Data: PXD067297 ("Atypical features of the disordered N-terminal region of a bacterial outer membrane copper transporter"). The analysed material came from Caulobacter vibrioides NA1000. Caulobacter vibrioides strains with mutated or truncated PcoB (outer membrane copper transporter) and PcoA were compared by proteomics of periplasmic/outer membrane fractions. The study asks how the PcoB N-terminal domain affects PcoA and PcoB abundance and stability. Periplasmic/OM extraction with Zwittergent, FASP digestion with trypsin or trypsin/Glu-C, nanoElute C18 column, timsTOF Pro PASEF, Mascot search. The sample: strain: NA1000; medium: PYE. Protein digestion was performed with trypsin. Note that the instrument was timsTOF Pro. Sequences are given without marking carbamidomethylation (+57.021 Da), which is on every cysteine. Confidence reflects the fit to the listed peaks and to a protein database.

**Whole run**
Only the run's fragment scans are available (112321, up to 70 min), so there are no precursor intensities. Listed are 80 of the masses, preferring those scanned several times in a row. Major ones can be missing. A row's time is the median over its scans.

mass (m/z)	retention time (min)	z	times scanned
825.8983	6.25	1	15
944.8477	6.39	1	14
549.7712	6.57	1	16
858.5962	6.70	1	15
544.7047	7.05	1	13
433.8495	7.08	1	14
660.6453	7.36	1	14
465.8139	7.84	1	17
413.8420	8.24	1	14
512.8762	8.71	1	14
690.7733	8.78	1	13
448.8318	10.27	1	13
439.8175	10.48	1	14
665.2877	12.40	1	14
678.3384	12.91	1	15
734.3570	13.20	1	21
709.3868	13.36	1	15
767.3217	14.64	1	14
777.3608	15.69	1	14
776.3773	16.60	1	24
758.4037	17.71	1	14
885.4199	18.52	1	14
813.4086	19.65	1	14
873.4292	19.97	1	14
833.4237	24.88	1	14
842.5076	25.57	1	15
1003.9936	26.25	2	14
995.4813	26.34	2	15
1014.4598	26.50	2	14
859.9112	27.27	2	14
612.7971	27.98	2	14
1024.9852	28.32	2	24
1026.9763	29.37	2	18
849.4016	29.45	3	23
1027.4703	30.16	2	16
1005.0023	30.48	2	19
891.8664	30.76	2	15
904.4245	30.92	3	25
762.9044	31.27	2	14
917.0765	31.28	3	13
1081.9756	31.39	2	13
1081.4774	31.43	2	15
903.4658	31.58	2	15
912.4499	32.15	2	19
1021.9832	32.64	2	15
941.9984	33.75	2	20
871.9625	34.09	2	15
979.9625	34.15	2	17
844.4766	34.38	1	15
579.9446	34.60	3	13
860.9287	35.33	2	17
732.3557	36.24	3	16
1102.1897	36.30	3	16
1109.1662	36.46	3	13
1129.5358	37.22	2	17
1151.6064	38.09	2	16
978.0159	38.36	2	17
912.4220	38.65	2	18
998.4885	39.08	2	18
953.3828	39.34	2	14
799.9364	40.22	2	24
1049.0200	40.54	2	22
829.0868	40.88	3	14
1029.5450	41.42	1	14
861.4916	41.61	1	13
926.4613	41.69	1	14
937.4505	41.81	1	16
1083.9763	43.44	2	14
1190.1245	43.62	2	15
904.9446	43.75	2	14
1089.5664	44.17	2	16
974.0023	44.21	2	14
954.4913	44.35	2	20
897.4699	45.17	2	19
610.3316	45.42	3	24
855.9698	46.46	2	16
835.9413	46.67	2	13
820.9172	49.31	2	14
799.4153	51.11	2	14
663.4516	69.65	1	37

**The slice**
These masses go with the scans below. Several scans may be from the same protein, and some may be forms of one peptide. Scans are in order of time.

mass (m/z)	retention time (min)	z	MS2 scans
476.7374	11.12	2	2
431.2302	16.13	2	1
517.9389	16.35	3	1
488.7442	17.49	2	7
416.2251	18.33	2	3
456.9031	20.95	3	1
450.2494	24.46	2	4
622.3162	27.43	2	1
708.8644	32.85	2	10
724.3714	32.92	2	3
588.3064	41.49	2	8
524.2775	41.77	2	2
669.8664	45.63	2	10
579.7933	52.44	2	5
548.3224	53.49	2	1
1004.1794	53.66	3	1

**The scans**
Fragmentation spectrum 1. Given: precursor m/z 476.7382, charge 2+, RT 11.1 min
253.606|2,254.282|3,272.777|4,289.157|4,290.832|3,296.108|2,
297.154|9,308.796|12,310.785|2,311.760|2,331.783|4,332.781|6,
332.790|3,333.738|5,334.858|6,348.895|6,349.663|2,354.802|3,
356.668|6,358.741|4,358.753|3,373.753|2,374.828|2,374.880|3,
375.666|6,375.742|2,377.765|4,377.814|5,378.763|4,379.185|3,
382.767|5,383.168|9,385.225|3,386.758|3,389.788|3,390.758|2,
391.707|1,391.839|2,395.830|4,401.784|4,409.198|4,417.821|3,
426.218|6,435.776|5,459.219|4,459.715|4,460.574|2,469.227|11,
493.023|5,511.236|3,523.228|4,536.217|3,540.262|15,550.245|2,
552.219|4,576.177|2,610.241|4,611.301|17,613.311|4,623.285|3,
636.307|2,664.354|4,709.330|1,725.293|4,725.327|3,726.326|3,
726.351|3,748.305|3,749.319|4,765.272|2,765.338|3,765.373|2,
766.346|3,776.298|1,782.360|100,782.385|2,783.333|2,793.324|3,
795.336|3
Putative peptide: GIGNANHNR
Conf.: 99%
Peak labels:
289.157	y2
426.218	y3
540.262	y4
611.301	y5
725.327	y6
782.360	y7
409.198	y3-NH3
523.228	y4-NH3
765.338	y7-NH3
383.168	y7-NH3++

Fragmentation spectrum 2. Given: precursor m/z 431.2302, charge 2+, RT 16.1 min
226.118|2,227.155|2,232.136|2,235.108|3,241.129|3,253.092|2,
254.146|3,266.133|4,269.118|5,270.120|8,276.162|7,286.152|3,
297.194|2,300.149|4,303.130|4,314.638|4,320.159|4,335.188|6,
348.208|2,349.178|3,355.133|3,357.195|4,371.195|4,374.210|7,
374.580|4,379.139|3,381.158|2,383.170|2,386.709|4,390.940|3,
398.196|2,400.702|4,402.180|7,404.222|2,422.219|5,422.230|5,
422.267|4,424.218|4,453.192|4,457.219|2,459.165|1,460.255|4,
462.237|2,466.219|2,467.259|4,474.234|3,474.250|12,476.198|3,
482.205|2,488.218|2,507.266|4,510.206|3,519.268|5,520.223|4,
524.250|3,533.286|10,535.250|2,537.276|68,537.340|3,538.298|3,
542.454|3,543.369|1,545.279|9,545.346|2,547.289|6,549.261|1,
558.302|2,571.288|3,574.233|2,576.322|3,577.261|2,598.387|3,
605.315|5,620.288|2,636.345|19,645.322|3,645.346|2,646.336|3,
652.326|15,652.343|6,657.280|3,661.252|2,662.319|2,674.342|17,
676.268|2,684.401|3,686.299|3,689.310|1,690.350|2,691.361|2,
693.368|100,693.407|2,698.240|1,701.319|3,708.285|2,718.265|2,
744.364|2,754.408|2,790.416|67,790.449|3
Putative peptide: APGVYAQR
Conf.: 98%
Peak labels:
374.210	y3
537.276	y4
636.345	y5
693.368	y6
790.416	y7
226.118	b3
286.152	y2-NH3
519.268	y4-H2O
422.230	p-H2O++
235.108	YA internal
320.159	GVY internal

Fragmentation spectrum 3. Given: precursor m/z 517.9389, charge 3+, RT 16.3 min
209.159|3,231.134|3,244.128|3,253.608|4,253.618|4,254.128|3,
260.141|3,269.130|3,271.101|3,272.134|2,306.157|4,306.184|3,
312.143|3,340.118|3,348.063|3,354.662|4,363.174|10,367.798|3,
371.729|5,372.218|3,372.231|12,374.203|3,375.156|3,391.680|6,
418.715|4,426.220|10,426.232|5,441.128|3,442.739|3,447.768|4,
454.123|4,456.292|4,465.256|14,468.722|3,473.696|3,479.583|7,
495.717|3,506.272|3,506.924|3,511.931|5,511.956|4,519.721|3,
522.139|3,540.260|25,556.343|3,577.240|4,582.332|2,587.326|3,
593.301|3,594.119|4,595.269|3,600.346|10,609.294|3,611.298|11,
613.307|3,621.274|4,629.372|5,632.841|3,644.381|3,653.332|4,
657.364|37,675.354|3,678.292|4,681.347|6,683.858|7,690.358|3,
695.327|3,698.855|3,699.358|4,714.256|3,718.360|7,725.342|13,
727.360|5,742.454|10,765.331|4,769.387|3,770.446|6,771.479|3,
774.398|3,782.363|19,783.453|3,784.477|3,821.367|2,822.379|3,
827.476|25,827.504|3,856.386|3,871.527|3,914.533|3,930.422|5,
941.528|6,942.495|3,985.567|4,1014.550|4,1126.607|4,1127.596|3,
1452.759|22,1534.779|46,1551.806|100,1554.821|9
Compared with scan 1, the neutral mass is about 599.33 Da heavier. Recurring here: scan 1's y3, y4, y5, y6 and y7.
Putative peptide: VSIRGSGIGNANHNR
Conf.: 99%
Peak labels:
426.220	y3
540.260	y4
611.298	y5
306.157	y5++
725.342	y6
363.174	y6++
782.363	y7
391.680	y7++
1452.759	y14
456.292	b4
600.346	b6
657.364	b7
770.446	b8
827.476	b9
941.528	b10
1126.607	b12
272.134	y2-NH3
354.662	y6-NH3++
765.331	y7-NH3
718.360	y14-NH3++
582.332	b6-H2O
629.372	a7
742.454	a8
511.931	p-H2O+++
1551.806	p

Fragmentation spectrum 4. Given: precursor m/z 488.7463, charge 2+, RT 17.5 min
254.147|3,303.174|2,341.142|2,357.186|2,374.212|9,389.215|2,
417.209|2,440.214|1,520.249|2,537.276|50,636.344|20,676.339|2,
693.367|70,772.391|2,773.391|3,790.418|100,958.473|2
Relative to scan 2, this peptide measures about 115.03 Da heavier. Recurring here: scan 2's y3, y4, y5, y6 and y7. Shifted by that mass: that scan's b3 to 341.142 (b4 here).
Putative peptide: DAPGVYAQR
Conf.: 99%
Peak labels:
303.174	y2
374.212	y3
537.276	y4
636.344	y5
693.367	y6
790.418	y7
341.142	b4
440.214	b5
357.186	y3-NH3
520.249	y4-NH3
676.339	y6-NH3
773.391	y7-NH3
254.147	PGV internal
417.209	PGVY internal

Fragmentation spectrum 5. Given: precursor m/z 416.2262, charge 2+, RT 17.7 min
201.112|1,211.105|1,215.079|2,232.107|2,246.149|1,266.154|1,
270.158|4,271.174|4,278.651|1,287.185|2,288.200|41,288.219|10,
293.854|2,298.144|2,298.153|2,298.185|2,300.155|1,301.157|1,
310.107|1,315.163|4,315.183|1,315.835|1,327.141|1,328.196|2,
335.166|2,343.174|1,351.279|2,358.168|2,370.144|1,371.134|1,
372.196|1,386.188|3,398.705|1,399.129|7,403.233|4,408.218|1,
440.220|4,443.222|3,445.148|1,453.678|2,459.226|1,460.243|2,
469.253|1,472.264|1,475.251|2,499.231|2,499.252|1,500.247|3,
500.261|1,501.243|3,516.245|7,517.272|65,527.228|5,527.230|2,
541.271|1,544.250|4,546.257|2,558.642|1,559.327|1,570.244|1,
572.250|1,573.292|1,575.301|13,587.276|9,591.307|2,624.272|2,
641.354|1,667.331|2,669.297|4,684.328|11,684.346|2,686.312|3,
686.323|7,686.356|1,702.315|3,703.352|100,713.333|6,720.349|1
Putative peptide: KWGGDIR
Conf.: 99%
Peak labels:
288.200	y2
403.233	y3
460.243	y4
517.272	y5
703.352	y6
315.183	b2
372.196	b3
544.250	b5
271.174	y2-NH3
443.222	y4-NH3
500.247	y5-NH3
686.323	y6-NH3
343.174	y6-H2O++
298.153	b2-NH3
527.228	b5-NH3
287.185	a2

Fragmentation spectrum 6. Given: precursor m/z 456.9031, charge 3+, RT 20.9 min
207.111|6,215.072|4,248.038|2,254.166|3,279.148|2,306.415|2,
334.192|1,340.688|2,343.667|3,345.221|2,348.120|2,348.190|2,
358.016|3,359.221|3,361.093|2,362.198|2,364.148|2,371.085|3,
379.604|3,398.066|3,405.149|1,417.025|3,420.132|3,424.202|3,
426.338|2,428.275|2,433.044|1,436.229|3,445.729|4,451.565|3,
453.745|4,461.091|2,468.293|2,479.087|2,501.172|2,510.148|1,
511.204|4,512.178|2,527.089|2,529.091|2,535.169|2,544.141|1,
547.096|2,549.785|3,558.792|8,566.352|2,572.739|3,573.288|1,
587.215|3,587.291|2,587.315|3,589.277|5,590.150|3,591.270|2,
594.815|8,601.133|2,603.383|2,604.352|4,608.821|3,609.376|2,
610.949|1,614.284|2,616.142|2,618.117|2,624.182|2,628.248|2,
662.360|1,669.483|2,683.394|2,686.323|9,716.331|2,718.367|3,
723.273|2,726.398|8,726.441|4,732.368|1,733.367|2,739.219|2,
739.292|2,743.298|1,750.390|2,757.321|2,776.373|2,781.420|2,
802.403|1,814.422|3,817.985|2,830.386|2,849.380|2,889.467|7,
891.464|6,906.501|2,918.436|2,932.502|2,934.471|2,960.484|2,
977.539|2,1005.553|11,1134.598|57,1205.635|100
Putative peptide: YAEVYRGGNALR
Conf.: 85%
Peak labels:
587.315	y6
906.501	y8
453.745	y8++
1005.553	y9
1134.598	y10
1205.635	y11
364.148	b3
726.398	y7-NH3
889.467	y8-NH3
558.792	y10-H2O++
594.815	y11-NH3++
589.277	b11-NH3++
207.111	a2

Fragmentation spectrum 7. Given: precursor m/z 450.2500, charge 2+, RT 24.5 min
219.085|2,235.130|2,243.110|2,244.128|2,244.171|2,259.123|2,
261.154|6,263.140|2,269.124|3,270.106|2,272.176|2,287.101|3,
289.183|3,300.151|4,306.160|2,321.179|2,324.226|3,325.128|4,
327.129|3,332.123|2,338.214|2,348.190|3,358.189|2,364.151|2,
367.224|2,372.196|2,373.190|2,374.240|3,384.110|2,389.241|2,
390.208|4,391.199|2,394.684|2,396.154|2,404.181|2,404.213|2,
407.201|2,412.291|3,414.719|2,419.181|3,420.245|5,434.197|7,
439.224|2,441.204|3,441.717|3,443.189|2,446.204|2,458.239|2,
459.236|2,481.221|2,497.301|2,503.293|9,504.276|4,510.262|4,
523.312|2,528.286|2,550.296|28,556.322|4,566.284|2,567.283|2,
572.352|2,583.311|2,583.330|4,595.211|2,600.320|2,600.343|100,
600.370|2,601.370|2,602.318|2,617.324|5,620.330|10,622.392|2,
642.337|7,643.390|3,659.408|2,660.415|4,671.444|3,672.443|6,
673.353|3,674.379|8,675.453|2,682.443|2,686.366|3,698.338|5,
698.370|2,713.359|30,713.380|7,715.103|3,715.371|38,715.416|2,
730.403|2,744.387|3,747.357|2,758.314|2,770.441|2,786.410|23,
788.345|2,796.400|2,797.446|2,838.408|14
Putative peptide: IADPLNTR
Conf.: 98%
Peak labels:
390.208	y3
503.293	y4
600.343	y5
715.371	y6
358.189	y6++
786.410	y7
300.151	b3
372.196	y3-H2O
698.338	y6-NH3

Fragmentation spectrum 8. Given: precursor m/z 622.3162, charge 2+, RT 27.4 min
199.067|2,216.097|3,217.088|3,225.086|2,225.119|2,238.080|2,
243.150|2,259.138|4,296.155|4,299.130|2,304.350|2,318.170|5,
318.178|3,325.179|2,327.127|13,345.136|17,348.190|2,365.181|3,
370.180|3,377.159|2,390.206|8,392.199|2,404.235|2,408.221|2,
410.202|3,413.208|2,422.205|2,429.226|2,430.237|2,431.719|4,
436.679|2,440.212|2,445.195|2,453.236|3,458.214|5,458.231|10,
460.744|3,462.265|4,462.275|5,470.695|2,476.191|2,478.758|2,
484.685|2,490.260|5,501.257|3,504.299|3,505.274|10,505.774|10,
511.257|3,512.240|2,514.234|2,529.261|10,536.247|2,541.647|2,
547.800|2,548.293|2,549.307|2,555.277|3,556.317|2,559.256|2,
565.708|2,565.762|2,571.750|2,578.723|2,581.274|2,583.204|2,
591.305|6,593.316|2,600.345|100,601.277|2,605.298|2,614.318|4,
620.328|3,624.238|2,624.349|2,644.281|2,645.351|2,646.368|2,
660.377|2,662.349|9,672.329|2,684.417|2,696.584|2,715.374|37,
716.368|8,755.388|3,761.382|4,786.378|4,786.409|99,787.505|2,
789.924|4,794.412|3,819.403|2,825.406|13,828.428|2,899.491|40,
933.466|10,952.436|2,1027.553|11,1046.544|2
Relative to scan 7, the neutral mass is about 344.13 Da heavier. The peaks in common include scan 7's y3, y5, y6 and y7. Moved by the same mass: that scan's b3 to 644.281 (b6 here).
Putative peptide: DTQIADPLNTR
Conf.: 99%
Peak labels:
390.206	y3
600.345	y5
715.374	y6
786.409	y7
899.491	y8
1027.553	y9
345.136	b3
458.231	b4
529.261	b5
644.281	b6
259.138	y2-NH3
505.274	y9-H2O++
505.774	y9-NH3++
199.067	b2-H2O
327.127	b3-H2O
440.212	b4-H2O
511.257	b5-H2O
512.240	b5-NH3
216.097	NT internal

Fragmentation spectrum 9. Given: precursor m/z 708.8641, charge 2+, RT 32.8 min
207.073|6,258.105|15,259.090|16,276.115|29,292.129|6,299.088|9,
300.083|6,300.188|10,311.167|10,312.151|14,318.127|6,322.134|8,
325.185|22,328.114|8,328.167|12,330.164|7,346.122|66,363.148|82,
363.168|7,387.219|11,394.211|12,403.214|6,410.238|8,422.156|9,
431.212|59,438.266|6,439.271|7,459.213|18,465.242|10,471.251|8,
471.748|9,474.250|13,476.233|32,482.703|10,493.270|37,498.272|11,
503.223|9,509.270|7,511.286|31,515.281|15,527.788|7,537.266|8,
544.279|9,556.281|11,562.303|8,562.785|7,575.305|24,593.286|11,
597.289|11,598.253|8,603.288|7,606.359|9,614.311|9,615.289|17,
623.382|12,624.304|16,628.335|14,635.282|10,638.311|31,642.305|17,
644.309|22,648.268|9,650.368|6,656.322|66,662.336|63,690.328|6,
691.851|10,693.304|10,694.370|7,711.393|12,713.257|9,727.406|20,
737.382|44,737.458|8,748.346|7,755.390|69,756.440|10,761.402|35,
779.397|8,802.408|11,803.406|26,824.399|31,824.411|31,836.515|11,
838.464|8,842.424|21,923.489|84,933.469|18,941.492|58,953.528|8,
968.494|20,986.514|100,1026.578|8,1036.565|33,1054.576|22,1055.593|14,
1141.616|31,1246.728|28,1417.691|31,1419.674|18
Putative peptide: LSETPGAVSVISQE
Conf.: 99%
Peak labels:
276.115	y2
363.148	y3
476.233	y4
575.305	y5
662.336	y6
761.402	y7
986.514	y10
330.164	b3
431.212	b4
656.322	b7
755.390	b8
842.424	b9
941.492	b10
1054.576	b11
1141.616	b12
258.105	y2-H2O
259.090	y2-NH3
346.122	y3-NH3
459.213	y4-NH3
968.494	y10-H2O
312.151	b3-H2O
638.311	b7-H2O
737.382	b8-H2O
824.411	b9-H2O
923.489	b10-H2O
1036.565	b11-H2O
1026.578	a11
300.188	SVI internal
318.127	SET internal
325.185	PGAV internal
511.286	PGAVSV internal

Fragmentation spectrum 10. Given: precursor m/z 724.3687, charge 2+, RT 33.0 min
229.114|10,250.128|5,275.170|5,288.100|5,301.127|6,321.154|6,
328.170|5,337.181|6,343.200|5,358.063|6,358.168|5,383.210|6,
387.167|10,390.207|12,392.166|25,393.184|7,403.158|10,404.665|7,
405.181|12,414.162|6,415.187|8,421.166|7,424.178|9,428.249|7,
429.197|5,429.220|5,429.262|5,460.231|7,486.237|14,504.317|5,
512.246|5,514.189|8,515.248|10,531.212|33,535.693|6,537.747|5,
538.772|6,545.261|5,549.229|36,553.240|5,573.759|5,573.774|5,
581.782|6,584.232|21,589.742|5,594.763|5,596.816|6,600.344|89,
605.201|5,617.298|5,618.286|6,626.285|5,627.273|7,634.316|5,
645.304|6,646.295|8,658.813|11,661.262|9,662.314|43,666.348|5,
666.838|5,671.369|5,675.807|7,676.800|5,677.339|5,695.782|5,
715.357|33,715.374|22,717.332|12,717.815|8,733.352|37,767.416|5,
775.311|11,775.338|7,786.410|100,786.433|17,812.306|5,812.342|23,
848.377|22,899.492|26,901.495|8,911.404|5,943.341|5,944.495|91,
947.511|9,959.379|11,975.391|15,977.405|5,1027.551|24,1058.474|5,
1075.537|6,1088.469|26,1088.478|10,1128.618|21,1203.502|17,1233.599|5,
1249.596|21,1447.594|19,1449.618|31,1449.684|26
Against scan 8, the neutral mass is about 204.11 Da heavier. Recurring here: that scan's y3, y5, y6, y7, y8 and y9. Shifted by that mass: that scan's b3 to 549.229 (b5 here), b5 to 733.352 (b7 here), b6 to 848.377 (b8 here).
Putative peptide: FGDTQIADPLNTR
Conf.: 90%
Peak labels:
390.207	y3
600.344	y5
715.374	y6
786.410	y7
899.492	y8
1027.551	y9
421.166	b4
549.229	b5
662.314	b6
733.352	b7
848.377	b8
403.158	b4-H2O
531.212	b5-H2O
634.316	a6
715.357	p-H2O++

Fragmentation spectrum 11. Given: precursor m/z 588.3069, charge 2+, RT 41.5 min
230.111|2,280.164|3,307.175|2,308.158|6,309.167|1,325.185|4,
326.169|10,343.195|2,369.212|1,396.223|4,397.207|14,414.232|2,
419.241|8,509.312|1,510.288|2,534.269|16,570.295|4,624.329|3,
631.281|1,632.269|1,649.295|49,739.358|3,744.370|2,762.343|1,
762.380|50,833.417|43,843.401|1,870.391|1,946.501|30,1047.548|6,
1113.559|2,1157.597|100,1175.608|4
Putative peptide: QTLALDDMLR
Conf.: 99%
Peak labels:
419.241	y3
534.269	y4
649.295	y5
762.380	y6
833.417	y7
946.501	y8
1047.548	y9
230.111	b2
343.195	b3
414.232	b4
631.281	y5-H2O
632.269	y5-NH3
744.370	y6-H2O
325.185	b3-H2O
326.169	b3-NH3
396.223	b4-H2O
397.207	b4-NH3
509.312	b5-H2O
510.288	b5-NH3
624.329	b6-H2O
739.358	b7-H2O
870.391	b8-H2O
1175.608	p

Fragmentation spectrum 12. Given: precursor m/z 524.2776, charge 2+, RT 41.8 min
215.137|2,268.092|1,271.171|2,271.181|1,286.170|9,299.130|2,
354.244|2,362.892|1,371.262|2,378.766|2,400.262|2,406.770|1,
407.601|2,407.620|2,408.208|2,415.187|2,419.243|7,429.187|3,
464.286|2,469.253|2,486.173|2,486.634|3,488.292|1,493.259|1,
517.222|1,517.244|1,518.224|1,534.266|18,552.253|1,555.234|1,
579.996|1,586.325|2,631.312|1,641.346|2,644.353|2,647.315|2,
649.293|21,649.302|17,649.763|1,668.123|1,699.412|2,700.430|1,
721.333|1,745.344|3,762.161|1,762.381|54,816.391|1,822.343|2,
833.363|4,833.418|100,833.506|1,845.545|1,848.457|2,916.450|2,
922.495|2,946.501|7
Against scan 11, the neutral mass is about 128.06 Da lighter. Recurring here: that scan's y3, y4, y5, y6, y7 and y8. Shifted by that mass: scan 11's b3 to 215.137 (b2 here).
Putative peptide: TLALDDMLR
Conf.: 99%
Peak labels:
419.243	y3
534.266	y4
649.293	y5
762.381	y6
833.418	y7
946.501	y8
215.137	b2
517.244	y4-NH3
816.391	y7-NH3
408.208	y7-H2O++

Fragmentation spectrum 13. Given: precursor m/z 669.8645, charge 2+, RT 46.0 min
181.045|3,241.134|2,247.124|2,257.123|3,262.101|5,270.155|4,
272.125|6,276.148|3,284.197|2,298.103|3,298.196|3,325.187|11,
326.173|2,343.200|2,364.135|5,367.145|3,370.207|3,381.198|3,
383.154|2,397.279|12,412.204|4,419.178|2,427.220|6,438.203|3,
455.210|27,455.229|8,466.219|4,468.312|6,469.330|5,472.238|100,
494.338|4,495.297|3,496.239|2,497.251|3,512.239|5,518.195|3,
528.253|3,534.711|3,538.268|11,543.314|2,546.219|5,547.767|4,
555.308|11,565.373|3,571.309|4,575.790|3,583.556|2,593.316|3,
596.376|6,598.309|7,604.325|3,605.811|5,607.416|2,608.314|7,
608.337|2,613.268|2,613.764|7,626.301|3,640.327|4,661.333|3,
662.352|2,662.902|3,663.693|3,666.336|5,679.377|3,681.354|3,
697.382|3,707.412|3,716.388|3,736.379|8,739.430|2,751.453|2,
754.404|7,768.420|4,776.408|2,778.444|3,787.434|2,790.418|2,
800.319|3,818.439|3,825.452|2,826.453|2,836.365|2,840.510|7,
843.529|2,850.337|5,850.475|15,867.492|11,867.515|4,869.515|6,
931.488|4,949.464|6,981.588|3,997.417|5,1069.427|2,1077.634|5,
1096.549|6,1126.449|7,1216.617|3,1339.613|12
Putative peptide: GLLIAQDGVPLNE
Conf.: 99%
Peak labels:
262.101	y2
472.238	y4
571.309	y5
284.197	b3
397.279	b4
468.312	b5
596.376	b6
768.420	b8
867.492	b9
1077.634	b11
455.210	y4-NH3
850.475	b9-NH3
272.125	DGV internal
325.187	PLN internal

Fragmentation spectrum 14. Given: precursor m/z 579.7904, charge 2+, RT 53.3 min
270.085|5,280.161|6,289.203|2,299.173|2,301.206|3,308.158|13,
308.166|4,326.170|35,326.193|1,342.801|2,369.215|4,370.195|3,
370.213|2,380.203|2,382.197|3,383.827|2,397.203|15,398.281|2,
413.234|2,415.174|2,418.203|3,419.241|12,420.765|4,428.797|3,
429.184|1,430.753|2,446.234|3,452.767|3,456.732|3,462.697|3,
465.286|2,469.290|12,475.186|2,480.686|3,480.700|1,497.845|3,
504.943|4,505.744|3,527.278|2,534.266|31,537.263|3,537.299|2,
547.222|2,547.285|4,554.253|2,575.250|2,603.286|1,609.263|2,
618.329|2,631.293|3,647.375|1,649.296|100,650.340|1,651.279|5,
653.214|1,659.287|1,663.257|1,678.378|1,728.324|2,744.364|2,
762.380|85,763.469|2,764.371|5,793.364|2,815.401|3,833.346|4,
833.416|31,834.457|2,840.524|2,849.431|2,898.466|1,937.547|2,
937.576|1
Against scan 11, this peptide measures about 17.03 Da lighter. Shared peaks include scan 11's y3, y4, y5, y6 and y7. Shifted by that mass: scan 11's b3 to 326.170, b4 to 397.203.
Putative peptide: (pyro)-QTLALDDMLR
Conf.: 99%
Peak labels:
419.241	y3
534.266	y4
649.296	y5
762.380	y6
833.416	y7
326.170	b3
397.203	b4
744.364	y6-H2O
815.401	y7-H2O
308.158	b3-H2O
369.215	a4
475.186	LDDM internal

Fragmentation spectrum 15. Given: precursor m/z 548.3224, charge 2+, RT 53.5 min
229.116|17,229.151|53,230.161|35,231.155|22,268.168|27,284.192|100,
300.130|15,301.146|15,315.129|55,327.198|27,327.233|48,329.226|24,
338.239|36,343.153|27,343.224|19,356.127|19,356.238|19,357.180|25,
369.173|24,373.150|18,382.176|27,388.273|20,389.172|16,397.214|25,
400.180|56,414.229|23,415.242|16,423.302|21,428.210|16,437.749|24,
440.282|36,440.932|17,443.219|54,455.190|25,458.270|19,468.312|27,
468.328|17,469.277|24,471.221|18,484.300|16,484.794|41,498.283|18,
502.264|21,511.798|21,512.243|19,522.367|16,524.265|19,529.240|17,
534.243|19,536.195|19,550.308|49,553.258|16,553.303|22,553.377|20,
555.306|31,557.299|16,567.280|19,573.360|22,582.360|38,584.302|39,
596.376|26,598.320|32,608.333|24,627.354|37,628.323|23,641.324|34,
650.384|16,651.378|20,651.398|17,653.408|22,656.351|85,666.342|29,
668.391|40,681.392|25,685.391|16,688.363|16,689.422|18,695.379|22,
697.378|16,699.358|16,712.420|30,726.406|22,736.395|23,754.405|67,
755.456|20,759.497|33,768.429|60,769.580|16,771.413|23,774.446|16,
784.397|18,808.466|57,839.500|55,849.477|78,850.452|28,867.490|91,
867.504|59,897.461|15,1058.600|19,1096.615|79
Against scan 13, the neutral mass is about 243.08 Da lighter. Recurring here: that scan's b3, b5, b6, b8 and b9. Moved by the same mass: scan 13's y4 to 229.151 (y2 here).
Putative peptide: GLLIAQDGVPL
Conf.: 99%
Peak labels:
229.151	y2
628.323	y6
699.358	y7
284.192	b3
468.312	b5
596.376	b6
768.429	b8
867.490	b9
849.477	b9-H2O
850.452	b9-NH3

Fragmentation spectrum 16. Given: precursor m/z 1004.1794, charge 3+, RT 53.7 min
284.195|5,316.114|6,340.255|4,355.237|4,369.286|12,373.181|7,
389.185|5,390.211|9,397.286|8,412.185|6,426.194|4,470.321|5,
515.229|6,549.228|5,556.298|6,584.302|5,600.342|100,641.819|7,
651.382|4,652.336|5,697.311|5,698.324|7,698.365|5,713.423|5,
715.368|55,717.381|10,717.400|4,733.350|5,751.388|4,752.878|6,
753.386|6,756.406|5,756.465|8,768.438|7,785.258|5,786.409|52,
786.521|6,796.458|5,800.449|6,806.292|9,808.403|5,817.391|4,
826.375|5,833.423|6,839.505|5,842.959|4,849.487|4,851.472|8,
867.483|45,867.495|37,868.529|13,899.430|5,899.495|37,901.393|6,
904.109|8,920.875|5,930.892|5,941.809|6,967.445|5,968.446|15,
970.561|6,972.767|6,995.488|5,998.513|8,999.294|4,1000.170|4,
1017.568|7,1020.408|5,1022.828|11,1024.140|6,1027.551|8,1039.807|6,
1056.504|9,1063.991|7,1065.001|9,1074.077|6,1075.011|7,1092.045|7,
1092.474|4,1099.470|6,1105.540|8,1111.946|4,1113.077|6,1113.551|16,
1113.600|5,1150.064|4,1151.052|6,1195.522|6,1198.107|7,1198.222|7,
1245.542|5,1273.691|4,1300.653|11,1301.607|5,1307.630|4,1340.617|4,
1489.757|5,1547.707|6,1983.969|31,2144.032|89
Against scan 10, the neutral mass is about 1562.79 Da heavier. Shared peaks include that scan's y3, y5, y6, y7, y8 and y9. Moved by the same mass: scan 10's b4 to 1983.969 (b20 here).
Putative peptide: GLLIAQDGVPLNEADGFGDTQIADPLNTR
Conf.: 90%
Peak labels:
390.211	y3
600.342	y5
715.368	y6
786.409	y7
899.495	y8
1027.551	y9
1300.653	y12
752.878	y14++
967.445	y18++
2144.032	y20
1307.630	y25++
284.195	b3
397.286	b4
768.438	b8
867.495	b9
1983.969	b20
373.181	y3-NH3
556.298	y10-NH3++
641.819	y12-H2O++
1063.991	y20-NH3++
1113.551	y21-NH3++
751.388	b8-NH3
849.487	b9-H2O
1489.757	b15-NH3
369.286	a4
839.505	a9
998.513	p-NH3+++
316.114	EAD internal
753.386	y14++ 13C

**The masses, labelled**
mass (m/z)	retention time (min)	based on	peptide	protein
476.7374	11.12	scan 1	GIGNANHNR	TonB dependent receptor (A0A0H3CDK2)
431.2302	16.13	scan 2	APGVYAQR	TonB dependent receptor (A0A0H3CDK2)
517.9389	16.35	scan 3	VSIRGSGIGNANHNR	TonB dependent receptor (A0A0H3CDK2)
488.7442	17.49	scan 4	DAPGVYAQR	TonB dependent receptor (A0A0H3CDK2)
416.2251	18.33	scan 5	KWGGDIR	TonB dependent receptor (A0A0H3CDK2)
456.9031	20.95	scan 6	YAEVYRGGNALR	TonB dependent receptor (A0A0H3CDK2)
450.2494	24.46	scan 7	IADPLNTR	TonB dependent receptor (A0A0H3CDK2)
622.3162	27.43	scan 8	DTQIADPLNTR	TonB dependent receptor (A0A0H3CDK2)
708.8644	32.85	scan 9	LSETPGAVSVISQE	TonB dependent receptor (A0A0H3CDK2)
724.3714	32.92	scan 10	FGDTQIADPLNTR	TonB dependent receptor (A0A0H3CDK2)
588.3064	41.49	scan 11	QTLALDDMLR	TonB dependent receptor (A0A0H3CDK2)
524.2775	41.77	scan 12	TLALDDMLR	TonB dependent receptor (A0A0H3CDK2)
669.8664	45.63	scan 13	GLLIAQDGVPLNE	TonB dependent receptor (A0A0H3CDK2)
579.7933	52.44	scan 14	(pyro)-QTLALDDMLR	TonB dependent receptor (A0A0H3CDK2)
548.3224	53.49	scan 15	GLLIAQDGVPL	TonB dependent receptor (A0A0H3CDK2)
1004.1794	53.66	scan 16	GLLIAQDGVPLNEADGFGDTQIADPLNTR	TonB dependent receptor (A0A0H3CDK2)

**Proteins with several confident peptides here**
- Scans 1, 2, 3, 4, 5, 6, 7, 8, 9, 10, 11, 12, 13, 14, 15 and 16: 15 peptides of TonB dependent receptor (CCNA_03615, A0A0H3CDK2). These scans cover residues 59-72 and 78-159 of its 686 residues.